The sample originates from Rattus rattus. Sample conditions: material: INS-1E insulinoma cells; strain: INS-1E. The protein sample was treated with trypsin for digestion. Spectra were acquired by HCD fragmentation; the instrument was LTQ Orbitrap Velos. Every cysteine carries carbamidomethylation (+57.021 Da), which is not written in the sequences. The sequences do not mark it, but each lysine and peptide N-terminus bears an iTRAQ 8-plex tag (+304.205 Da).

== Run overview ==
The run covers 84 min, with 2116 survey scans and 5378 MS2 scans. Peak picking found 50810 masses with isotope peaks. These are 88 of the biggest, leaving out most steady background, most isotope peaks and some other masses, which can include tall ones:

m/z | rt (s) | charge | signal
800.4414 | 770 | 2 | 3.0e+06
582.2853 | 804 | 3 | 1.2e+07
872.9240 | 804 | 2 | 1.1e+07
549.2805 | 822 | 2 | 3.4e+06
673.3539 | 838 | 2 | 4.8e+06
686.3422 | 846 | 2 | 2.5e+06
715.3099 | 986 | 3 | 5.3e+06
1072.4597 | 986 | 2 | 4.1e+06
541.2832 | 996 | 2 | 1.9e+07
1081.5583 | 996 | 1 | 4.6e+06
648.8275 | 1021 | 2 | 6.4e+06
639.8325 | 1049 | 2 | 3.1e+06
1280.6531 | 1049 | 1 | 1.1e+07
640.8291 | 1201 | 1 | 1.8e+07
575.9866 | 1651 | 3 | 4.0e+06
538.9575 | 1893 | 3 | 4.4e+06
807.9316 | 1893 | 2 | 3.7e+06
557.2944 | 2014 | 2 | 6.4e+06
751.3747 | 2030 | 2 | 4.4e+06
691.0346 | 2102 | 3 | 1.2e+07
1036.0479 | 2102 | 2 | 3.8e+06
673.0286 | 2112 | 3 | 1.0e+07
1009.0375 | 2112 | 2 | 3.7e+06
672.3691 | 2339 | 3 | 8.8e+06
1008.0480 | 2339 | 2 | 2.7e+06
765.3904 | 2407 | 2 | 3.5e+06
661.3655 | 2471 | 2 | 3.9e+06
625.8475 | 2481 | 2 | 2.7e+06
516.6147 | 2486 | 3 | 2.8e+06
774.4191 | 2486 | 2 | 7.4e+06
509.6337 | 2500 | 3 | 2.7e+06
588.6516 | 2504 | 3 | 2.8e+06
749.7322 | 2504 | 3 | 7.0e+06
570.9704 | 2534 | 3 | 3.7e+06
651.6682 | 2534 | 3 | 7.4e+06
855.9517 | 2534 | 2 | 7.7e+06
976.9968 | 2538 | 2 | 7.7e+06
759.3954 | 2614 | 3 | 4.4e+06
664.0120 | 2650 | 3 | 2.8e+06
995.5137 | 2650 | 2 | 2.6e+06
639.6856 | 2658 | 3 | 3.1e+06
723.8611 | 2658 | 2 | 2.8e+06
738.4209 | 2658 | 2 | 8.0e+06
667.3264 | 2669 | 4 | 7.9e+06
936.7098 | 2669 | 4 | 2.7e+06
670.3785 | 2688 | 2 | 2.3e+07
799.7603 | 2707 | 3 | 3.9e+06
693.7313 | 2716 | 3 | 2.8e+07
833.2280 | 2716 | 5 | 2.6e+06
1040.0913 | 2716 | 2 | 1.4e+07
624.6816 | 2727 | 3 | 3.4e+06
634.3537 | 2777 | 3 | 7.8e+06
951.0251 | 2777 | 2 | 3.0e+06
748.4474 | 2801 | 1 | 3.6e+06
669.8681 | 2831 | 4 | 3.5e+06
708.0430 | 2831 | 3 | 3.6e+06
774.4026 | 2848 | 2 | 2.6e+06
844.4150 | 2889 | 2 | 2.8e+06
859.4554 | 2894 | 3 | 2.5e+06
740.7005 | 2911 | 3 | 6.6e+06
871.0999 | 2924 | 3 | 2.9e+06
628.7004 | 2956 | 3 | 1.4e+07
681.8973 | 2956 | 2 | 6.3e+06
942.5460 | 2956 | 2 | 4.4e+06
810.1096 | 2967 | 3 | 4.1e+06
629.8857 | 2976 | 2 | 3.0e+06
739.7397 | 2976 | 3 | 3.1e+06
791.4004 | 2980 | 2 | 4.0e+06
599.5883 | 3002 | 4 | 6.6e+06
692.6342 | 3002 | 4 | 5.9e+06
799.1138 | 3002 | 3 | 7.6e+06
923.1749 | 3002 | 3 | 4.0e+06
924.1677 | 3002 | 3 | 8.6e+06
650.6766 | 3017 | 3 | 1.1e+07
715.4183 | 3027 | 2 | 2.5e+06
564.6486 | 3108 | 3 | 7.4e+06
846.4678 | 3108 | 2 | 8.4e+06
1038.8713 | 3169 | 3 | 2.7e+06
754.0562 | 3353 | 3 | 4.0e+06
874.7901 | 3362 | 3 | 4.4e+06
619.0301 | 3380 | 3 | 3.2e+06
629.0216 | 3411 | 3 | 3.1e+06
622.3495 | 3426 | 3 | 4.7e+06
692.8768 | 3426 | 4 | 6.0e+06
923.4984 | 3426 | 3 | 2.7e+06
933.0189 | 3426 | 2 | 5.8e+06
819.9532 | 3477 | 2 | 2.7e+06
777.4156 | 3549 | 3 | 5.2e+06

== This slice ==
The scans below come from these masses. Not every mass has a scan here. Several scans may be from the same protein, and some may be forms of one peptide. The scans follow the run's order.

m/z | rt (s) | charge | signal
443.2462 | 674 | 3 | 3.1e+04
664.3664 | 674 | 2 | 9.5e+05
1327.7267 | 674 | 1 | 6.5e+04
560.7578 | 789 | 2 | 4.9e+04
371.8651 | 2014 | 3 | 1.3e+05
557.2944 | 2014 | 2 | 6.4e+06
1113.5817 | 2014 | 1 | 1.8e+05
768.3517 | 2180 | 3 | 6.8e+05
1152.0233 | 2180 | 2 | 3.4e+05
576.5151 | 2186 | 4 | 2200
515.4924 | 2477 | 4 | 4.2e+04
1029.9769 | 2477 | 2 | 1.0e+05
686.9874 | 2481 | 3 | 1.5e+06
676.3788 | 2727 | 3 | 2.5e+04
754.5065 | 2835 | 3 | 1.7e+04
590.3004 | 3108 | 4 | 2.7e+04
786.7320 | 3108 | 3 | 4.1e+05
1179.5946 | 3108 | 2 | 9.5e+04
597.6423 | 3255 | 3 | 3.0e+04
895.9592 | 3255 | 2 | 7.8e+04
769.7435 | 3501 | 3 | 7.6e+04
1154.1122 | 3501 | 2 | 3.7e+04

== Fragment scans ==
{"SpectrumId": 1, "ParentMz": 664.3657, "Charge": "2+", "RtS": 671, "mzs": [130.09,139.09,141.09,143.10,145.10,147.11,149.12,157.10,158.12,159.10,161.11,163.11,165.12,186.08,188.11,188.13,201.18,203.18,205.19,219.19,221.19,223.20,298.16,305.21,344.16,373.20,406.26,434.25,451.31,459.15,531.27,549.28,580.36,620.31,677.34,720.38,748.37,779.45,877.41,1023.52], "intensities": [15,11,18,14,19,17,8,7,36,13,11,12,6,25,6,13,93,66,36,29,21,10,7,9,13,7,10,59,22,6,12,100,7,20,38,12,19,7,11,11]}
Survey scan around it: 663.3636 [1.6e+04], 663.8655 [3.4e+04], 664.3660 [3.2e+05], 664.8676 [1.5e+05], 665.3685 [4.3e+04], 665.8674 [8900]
Identified fragments:
m/z 451.31: y_1 +K
m/z 580.36: y_2 +E
m/z 779.45: y_5 +AGA
m/z 434.25: b_1 +E
m/z 549.28: b_2 +D
m/z 620.31: b_3 +A
m/z 677.34: b_4 +G
m/z 748.37: b_5 +A
m/z 877.41: b_6 +E
m/z 531.27: b_2-H2O
m/z 406.26: a_1
m/z 720.38: a_5
m/z 305.21: intact tag
Best hit: EDAGAEK
Match confidence: confident, 99%
Source protein: Protein unc-45 homolog A (Unc45a, Q32PZ3, Rattus norvegicus)

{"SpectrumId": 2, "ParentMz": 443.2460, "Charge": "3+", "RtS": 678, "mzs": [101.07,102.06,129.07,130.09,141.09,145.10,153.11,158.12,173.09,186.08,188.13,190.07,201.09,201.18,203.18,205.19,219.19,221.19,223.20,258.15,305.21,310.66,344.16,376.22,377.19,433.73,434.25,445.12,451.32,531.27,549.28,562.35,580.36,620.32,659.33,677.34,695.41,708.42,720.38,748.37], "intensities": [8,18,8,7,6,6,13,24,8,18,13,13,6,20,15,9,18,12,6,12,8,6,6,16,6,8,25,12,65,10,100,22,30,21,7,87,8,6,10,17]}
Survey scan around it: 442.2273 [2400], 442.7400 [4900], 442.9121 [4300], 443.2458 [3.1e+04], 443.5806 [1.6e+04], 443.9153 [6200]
Same neutral mass as scan 1, at another charge and at about the same time. The peaks in common include that scan's b_1, b_2, b_3, b_4, b_5, y_1 and y_2.
Identified fragments:
m/z 451.32: y_1 +K
m/z 580.36: y_2 +E
m/z 708.42: y_4 +GA
m/z 434.25: b_1 +E
m/z 549.28: b_2 +D
m/z 620.32: b_3 +A
m/z 677.34: b_4 +G
m/z 748.37: b_5 +A
m/z 562.35: y_2-H2O
m/z 531.27: b_2-H2O
m/z 659.33: b_4-H2O
m/z 720.38: a_5
m/z 101.07: int AG-CO
m/z 129.07: int AG
m/z 173.09: int AE-CO
m/z 201.09: int AE
m/z 102.06: imm(E)
m/z 305.21: intact tag
Best hit: EDAGAEK
Match confidence: confident, 99%
Source protein: Protein unc-45 homolog A (Unc45a, Q32PZ3, Rattus norvegicus)

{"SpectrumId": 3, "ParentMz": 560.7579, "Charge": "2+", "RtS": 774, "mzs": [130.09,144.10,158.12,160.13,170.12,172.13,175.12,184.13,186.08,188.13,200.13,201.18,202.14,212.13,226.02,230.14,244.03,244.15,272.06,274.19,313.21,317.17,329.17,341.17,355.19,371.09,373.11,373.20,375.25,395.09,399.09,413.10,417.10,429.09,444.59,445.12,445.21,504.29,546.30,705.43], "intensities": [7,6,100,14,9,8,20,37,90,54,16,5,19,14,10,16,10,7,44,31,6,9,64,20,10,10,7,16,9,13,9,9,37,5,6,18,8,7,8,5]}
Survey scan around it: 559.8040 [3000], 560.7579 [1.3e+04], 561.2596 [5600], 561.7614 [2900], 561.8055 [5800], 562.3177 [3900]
Identified fragments: none
Best hit: unidentified

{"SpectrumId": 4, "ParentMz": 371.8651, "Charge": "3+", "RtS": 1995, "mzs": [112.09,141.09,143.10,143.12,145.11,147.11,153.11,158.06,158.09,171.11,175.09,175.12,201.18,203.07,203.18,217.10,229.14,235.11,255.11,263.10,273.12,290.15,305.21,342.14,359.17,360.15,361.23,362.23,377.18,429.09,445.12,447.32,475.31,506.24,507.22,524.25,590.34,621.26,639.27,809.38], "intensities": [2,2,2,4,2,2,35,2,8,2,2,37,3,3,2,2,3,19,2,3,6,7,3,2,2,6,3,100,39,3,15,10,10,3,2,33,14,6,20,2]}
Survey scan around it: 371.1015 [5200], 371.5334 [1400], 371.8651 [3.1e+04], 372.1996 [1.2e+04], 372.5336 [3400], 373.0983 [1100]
Identified fragments:
m/z 175.12: y_1 +R
m/z 290.15: y_2 +D
m/z 377.18: y_3 +S
m/z 524.25: y_4 +F
m/z 639.27: y_5 +D
m/z 362.23: b_1 +G
m/z 475.31: b_2 +L
m/z 590.34: b_3 +D
m/z 158.09: y_1-NH3
m/z 273.12: y_2-NH3
m/z 359.17: y_3-H2O
m/z 360.15: y_3-NH3
m/z 506.24: y_4-H2O
m/z 507.22: y_4-NH3
m/z 621.26: y_5-H2O
m/z 447.32: a_2
m/z 203.07: int SD
m/z 217.10: int FS-H2O
m/z 235.11: int FS
m/z 263.10: int DF
m/z 112.09: imm(R-NH3)
m/z 305.21: intact tag
Best hit: GLDFSDR
Match confidence: confident, 99%
Source protein: Dynactin subunit 2 (Dctn2, Q6AYH5, Rattus norvegicus)

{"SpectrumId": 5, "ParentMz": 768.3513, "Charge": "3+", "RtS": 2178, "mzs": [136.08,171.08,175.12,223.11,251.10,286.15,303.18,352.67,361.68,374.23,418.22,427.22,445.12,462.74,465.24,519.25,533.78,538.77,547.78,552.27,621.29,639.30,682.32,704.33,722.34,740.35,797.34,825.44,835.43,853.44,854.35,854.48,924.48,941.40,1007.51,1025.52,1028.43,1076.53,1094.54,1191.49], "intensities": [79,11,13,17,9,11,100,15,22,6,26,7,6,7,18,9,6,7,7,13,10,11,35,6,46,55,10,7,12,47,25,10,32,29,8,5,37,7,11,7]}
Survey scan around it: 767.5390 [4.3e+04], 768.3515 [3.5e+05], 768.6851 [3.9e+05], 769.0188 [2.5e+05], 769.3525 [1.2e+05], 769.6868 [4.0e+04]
Identified fragments:
m/z 175.12: y_1 +R
m/z 303.18: y_2 +Q
m/z 519.25: y_4 +TD
m/z 682.32: y_5 +Y
m/z 797.34: y_6 +D
m/z 941.40: y_8 +SG
m/z 1028.43: y_9 +S
m/z 1191.49: y_10 +Y
m/z 465.24: b_1 +C
m/z 552.27: b_2 +S
m/z 639.30: b_3 +S
m/z 740.35: b_4 +T
m/z 853.44: b_5 +L
m/z 924.48: b_6 +A
m/z 1025.52: b_7 +T
m/z 286.15: y_2-NH3
m/z 621.29: b_3-H2O
m/z 722.34: b_4-H2O
m/z 835.43: b_5-H2O
m/z 1007.51: b_7-H2O
m/z 1094.54: b_8-H2O
m/z 825.44: a_5
m/z 223.11: int SY-CO
m/z 251.10: int SY
m/z 136.08: imm(Y)
Best hit: CSSTLATSYSSGDYTDQR
Match confidence: confident, 99%
Source protein: Neuroendocrine convertase 1 (Pcsk1, P28840, Rattus norvegicus)

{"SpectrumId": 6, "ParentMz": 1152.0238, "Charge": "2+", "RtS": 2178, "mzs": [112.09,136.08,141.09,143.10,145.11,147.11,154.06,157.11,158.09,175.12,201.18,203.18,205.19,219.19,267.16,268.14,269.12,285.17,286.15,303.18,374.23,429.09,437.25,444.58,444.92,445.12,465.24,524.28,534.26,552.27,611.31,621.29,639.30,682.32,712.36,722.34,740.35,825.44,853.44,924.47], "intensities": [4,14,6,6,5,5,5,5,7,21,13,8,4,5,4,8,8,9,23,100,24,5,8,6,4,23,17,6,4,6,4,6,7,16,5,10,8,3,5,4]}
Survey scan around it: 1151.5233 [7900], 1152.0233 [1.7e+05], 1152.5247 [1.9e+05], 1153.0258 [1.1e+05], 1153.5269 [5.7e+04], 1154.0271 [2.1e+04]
Same neutral mass as scan 5, at another charge and at about the same time. Shared peaks include that scan's b_2, b_3, b_4, b_5, b_6, y_1, y_2 and y_5.
Identified fragments:
m/z 175.12: y_1 +R
m/z 303.18: y_2 +Q
m/z 682.32: y_5 +YTD
m/z 465.24: b_1 +C
m/z 552.27: b_2 +S
m/z 639.30: b_3 +S
m/z 740.35: b_4 +T
m/z 853.44: b_5 +L
m/z 924.47: b_6 +A
m/z 157.11: y_1-H2O
m/z 158.09: y_1-NH3
m/z 285.17: y_2-H2O
m/z 286.15: y_2-NH3
m/z 534.26: b_2-H2O
m/z 621.29: b_3-H2O
m/z 722.34: b_4-H2O
m/z 437.25: a_1
m/z 524.28: a_2
m/z 611.31: a_3
m/z 712.36: a_4
m/z 825.44: a_5
m/z 112.09: imm(R-NH3)
m/z 136.08: imm(Y)
Best hit: CSSTLATSYSSGDYTDQR
Match confidence: confident, 99%
Source protein: Neuroendocrine convertase 1 (Pcsk1, P28840, Rattus norvegicus)

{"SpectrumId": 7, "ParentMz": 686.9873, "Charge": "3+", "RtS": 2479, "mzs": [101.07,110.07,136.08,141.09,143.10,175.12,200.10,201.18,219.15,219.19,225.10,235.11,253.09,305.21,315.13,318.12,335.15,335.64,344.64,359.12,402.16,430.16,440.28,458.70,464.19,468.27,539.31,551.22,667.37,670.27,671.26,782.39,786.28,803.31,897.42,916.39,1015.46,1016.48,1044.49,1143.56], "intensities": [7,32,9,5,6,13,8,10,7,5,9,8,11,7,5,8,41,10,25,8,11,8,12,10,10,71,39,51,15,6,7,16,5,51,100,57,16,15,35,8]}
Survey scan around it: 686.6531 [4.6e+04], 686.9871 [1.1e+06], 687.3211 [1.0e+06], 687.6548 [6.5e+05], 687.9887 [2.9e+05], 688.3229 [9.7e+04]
Identified fragments:
m/z 175.12: y_1 +R
m/z 335.15: y_2 +C
m/z 464.19: y_3 +E
m/z 551.22: y_4 +S
m/z 344.64: y_5++ +H
m/z 803.31: y_6 +D
m/z 402.16: y_6++
m/z 916.39: y_7 +L
m/z 458.70: y_7++
m/z 1015.46: y_8 +V
m/z 468.27: b_1 +Y
m/z 539.31: b_2 +A
m/z 667.37: b_3 +Q
m/z 782.39: b_4 +D
m/z 897.42: b_5 +D
m/z 1044.49: b_6 +F
m/z 1143.56: b_7 +V
m/z 318.12: y_2-NH3
m/z 670.27: y_5-H2O
m/z 671.26: y_5-NH3
m/z 335.64: y_5-H2O++
m/z 786.28: y_6-NH3
m/z 440.28: a_1
m/z 200.10: int AQ
m/z 225.10: int HS
m/z 253.09: int DH
m/z 315.13: int AQD
m/z 359.12: int QDD
m/z 430.16: int AQDD
m/z 101.07: imm(Q)
m/z 110.07: imm(H)
m/z 136.08: imm(Y)
m/z 305.21: intact tag
Best hit: YAQDDFVLDHSECR
Match confidence: confident, 99%
Source protein: Serine/threonine-protein kinase DCLK2 (Dclk2, Q5MPA9, Rattus norvegicus)

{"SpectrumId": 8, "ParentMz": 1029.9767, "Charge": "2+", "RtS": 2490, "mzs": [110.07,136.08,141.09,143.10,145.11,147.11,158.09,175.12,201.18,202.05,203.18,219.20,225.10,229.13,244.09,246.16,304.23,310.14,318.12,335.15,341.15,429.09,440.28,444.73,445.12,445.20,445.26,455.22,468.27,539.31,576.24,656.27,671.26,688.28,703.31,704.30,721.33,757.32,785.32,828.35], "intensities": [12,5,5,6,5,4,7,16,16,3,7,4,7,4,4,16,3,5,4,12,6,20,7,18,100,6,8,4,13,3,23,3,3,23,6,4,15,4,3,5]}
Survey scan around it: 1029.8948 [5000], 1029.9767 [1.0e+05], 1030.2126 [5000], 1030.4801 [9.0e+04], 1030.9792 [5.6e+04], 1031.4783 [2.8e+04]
Same neutral mass as scan 7, in a different charge state and at about the same time. Shared peaks include that scan's b_1, b_2, y_1 and y_2.
Identified fragments:
m/z 175.12: y_1 +R
m/z 335.15: y_2 +C
m/z 688.28: y_5 +HSE
m/z 468.27: b_1 +Y
m/z 539.31: b_2 +A
m/z 158.09: y_1-NH3
m/z 318.12: y_2-NH3
m/z 671.26: y_5-NH3
m/z 440.28: a_1
m/z 110.07: imm(H)
m/z 136.08: imm(Y)
Best hit: YAQDDFVLDHSECR
Match confidence: fairly confident, 90%
Source protein: Serine/threonine-protein kinase DCLK2 (Dclk2, Q5MPA9, Rattus norvegicus)

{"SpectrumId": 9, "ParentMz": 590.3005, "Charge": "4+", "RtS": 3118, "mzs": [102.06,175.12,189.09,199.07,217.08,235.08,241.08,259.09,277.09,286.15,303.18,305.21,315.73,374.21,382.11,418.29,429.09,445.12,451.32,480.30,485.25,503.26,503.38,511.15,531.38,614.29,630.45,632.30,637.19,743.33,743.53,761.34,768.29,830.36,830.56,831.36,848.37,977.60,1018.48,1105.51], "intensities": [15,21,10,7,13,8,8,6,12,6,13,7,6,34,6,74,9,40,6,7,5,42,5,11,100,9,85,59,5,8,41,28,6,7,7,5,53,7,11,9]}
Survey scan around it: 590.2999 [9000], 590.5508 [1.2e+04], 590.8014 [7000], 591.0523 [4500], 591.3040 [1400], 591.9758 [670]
Identified fragments:
m/z 175.12: y_1 +R
m/z 303.18: y_2 +Q
m/z 374.21: y_3 +A
m/z 503.26: y_4 +E
m/z 632.30: y_5 +E
m/z 761.34: y_6 +E
m/z 848.37: y_7 +S
m/z 1018.48: y_9 +GL
m/z 1105.51: y_10 +S
m/z 418.29: b_1 +L
m/z 531.38: b_2 +I
m/z 630.45: b_3 +V
m/z 743.53: b_4 +I
m/z 830.56: b_5 +S
m/z 977.60: b_6 +M(ox)
m/z 286.15: y_2-NH3
m/z 485.25: y_4-H2O
m/z 614.29: y_5-H2O
m/z 743.33: y_6-H2O
m/z 830.36: y_7-H2O
m/z 503.38: a_2
m/z 189.09: int ES-CO
m/z 199.07: int ES-H2O
m/z 217.08: int ES
m/z 235.08: int SM(ox)
m/z 241.08: int EE-H2O
m/z 259.09: int EE
m/z 277.09: int M(ox)E
m/z 382.11: int SM(ox)M(ox)
m/z 511.15: int SM(ox)M(ox)E
m/z 102.06: imm(E)
m/z 305.21: intact tag
m/z 831.36: y_7-H2O isotope
Best hit: LIVISM(ox)M(ox)ESGLSEEEAQR
Match confidence: confident, 99%
Source protein: Malic enzyme (Me2, A0A0G2K502, Rattus norvegicus)

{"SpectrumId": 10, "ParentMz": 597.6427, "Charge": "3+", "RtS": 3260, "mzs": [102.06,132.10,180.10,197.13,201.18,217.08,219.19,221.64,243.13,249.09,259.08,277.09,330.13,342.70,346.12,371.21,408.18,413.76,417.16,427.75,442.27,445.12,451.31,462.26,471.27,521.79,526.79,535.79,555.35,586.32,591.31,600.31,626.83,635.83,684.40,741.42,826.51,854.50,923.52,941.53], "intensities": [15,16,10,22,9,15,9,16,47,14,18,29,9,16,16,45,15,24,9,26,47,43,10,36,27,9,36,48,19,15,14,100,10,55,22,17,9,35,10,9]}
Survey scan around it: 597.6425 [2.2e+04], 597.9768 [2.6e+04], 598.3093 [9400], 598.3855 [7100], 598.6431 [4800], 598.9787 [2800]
Identified fragments:
m/z 132.10: y_1 +L
m/z 408.18: y_3 +M(ox)E
m/z 442.27: b_1 +H
m/z 221.64: b_1++
m/z 555.35: b_2 +L
m/z 684.40: b_3 +E
m/z 342.70: b_3++
m/z 741.42: b_4 +G
m/z 371.21: b_4++
m/z 854.50: b_5 +L
m/z 427.75: b_5++
m/z 941.53: b_6 +S
m/z 471.27: b_6++
m/z 535.79: b_7++ +E
m/z 600.31: b_8++ +E
m/z 635.83: b_9++ +A
m/z 243.13: y_2-H2O
m/z 923.52: b_6-H2O
m/z 462.26: b_6-H2O++
m/z 526.79: b_7-H2O++
m/z 591.31: b_8-H2O++
m/z 626.83: b_9-H2O++
m/z 826.51: a_5
m/z 217.08: int SE
m/z 249.09: int M(ox)E-CO
m/z 259.08: int M(ox)E-H2O
m/z 277.09: int M(ox)E
m/z 330.13: int EEA
m/z 346.12: int SEE
m/z 417.16: int SEEA
m/z 102.06: imm(E)
Best hit: HLEGLSEEAIM(ox)EL
Match confidence: confident, 99%
Source protein: Phosphoglycerate mutase 1 (Pgam1, P25113, Rattus norvegicus)

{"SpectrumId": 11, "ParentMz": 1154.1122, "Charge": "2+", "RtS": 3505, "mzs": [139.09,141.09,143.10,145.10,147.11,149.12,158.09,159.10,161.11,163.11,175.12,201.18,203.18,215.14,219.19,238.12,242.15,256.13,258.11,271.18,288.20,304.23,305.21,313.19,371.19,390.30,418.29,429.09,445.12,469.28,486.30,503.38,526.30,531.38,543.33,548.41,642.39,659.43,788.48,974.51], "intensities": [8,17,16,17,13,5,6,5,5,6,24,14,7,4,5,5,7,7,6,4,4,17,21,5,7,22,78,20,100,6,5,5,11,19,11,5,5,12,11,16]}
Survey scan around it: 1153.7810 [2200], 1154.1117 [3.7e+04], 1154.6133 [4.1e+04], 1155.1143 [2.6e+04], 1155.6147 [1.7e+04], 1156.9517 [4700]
Identified fragments:
m/z 175.12: y_1 +R
m/z 288.20: y_2 +L
m/z 486.30: y_4 +PT
m/z 543.33: y_5 +G
m/z 642.39: y_6 +V
m/z 974.51: y_9 +TAC
m/z 418.29: b_1 +I
m/z 531.38: b_2 +L
m/z 659.43: b_3 +Q
m/z 788.48: b_4 +E
m/z 158.09: y_1-NH3
m/z 271.18: y_2-NH3
m/z 469.28: y_4-NH3
m/z 526.30: y_5-NH3
m/z 390.30: a_1
m/z 503.38: a_2
m/z 215.14: int TL
m/z 238.12: int GPT-H2O
m/z 242.15: int LQ
m/z 256.13: int GPT
m/z 258.11: int QE
m/z 371.19: int LQE
m/z 305.21: intact tag
Best hit: ILQEIESTDTACVGPTLR
Match confidence: confident, 99%
Source protein: Exocyst complex component 6 (Exoc6, O54923, Rattus norvegicus)

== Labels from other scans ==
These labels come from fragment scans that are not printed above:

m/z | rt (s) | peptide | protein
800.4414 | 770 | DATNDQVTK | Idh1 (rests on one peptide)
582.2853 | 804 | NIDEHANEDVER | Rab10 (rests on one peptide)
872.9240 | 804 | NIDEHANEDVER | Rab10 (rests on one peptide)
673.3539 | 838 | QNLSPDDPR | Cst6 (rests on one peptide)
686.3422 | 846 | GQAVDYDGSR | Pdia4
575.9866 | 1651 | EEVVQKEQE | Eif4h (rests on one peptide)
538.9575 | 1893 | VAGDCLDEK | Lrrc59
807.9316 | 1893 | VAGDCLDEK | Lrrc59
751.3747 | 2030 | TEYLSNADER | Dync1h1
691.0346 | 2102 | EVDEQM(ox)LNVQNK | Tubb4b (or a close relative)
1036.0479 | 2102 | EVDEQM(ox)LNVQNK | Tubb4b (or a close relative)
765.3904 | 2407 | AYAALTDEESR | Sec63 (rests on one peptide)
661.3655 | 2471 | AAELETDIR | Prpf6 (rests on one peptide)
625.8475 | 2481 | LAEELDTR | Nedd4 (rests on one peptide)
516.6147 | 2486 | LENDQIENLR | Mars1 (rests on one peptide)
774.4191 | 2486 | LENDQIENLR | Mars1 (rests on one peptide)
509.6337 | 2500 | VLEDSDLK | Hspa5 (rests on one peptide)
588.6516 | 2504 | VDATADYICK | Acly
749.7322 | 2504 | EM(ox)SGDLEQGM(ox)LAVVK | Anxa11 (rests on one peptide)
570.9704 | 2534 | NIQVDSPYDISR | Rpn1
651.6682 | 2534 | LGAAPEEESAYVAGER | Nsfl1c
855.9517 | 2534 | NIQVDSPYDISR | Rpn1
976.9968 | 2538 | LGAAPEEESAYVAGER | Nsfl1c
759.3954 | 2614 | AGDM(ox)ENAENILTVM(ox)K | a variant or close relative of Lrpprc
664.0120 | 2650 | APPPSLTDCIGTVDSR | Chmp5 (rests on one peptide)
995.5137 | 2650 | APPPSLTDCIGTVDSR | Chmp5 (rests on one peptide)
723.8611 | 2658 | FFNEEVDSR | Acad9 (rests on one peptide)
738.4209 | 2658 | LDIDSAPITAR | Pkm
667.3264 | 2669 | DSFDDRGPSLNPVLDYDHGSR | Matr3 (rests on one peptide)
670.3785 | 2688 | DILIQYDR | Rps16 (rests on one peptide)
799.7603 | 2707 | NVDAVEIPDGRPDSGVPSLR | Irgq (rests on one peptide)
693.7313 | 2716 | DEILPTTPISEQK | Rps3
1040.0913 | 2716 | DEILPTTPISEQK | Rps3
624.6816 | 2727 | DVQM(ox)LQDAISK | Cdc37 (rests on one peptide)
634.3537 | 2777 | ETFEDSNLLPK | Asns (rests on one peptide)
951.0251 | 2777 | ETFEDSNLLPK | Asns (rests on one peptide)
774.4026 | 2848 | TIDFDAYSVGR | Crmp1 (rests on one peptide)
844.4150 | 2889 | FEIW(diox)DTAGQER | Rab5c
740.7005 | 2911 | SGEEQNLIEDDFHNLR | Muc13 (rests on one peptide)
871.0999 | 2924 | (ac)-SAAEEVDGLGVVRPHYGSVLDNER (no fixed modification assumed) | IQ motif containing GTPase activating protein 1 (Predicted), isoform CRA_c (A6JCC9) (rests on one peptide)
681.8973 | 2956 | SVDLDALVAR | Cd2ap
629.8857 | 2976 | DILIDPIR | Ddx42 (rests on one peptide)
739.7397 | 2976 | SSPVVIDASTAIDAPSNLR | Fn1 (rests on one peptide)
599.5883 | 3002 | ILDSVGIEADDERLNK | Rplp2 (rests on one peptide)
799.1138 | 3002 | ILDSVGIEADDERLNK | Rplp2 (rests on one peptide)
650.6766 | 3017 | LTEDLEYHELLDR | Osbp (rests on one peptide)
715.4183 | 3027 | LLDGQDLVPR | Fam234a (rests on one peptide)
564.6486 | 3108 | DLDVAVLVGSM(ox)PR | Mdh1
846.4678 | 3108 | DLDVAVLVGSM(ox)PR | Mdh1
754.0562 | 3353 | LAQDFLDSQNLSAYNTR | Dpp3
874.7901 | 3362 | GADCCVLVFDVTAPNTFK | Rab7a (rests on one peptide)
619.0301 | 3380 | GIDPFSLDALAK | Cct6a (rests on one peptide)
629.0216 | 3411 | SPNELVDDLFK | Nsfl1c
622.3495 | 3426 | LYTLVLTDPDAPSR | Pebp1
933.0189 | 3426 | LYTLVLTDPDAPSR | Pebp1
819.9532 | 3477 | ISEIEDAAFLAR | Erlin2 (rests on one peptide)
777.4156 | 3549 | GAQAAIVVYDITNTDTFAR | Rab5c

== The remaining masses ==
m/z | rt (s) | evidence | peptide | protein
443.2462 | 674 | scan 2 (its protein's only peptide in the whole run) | EDAGAEK | Unc45a (rests on one peptide)
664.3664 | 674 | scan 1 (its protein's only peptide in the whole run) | EDAGAEK | Unc45a (rests on one peptide)
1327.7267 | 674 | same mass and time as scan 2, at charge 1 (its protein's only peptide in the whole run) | EDAGAEK | Unc45a (rests on one peptide)
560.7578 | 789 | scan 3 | unlabelled | -
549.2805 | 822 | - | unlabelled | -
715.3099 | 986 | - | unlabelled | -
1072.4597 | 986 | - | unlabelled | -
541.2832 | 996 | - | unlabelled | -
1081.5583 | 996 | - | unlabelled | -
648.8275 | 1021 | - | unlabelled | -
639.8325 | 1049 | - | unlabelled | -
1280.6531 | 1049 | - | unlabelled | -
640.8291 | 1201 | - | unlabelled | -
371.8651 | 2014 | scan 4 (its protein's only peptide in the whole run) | GLDFSDR | Dctn2 (rests on one peptide)
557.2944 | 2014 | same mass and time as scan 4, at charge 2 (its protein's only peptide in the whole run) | GLDFSDR | Dctn2 (rests on one peptide)
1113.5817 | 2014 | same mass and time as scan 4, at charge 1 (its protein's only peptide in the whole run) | GLDFSDR | Dctn2 (rests on one peptide)
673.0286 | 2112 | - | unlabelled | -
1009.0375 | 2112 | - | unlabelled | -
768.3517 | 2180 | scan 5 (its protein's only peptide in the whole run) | CSSTLATSYSSGDYTDQR | Pcsk1 (rests on one peptide)
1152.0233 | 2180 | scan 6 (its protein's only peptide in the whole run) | CSSTLATSYSSGDYTDQR | Pcsk1 (rests on one peptide)
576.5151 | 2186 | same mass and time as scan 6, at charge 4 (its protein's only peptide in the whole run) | CSSTLATSYSSGDYTDQR | Pcsk1 (rests on one peptide)
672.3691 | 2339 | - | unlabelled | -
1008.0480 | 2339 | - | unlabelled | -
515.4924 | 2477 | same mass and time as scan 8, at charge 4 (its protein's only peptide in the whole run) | YAQDDFVLDHSECR | Dclk2 (rests on one peptide)
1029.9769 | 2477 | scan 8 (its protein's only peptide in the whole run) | YAQDDFVLDHSECR | Dclk2 (rests on one peptide)
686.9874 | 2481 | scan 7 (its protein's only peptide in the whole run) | YAQDDFVLDHSECR | Dclk2 (rests on one peptide)
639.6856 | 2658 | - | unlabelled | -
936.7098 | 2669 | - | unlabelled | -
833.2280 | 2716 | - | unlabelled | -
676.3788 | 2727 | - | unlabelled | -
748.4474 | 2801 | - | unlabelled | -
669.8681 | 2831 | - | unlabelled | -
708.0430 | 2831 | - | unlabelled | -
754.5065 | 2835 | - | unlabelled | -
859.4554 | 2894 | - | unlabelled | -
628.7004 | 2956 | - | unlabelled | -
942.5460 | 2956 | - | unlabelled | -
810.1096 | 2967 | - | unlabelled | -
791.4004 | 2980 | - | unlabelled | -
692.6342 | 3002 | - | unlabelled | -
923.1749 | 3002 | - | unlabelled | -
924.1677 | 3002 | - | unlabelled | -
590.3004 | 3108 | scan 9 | LIVISM(ox)M(ox)ESGLSEEEAQR | Me2
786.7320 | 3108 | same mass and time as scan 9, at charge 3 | LIVISM(ox)M(ox)ESGLSEEEAQR | Me2
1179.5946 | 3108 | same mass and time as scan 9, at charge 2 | LIVISM(ox)M(ox)ESGLSEEEAQR | Me2
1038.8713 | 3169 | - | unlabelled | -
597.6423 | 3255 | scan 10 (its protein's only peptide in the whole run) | HLEGLSEEAIM(ox)EL | Pgam1 (rests on one peptide)
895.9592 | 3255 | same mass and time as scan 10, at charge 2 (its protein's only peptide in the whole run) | HLEGLSEEAIM(ox)EL | Pgam1 (rests on one peptide)
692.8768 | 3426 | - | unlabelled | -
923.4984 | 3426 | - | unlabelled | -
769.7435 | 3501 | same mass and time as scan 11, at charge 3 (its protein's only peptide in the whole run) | ILQEIESTDTACVGPTLR | Exoc6 (rests on one peptide)
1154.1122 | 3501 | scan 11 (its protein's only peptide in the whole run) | ILQEIESTDTACVGPTLR | Exoc6 (rests on one peptide)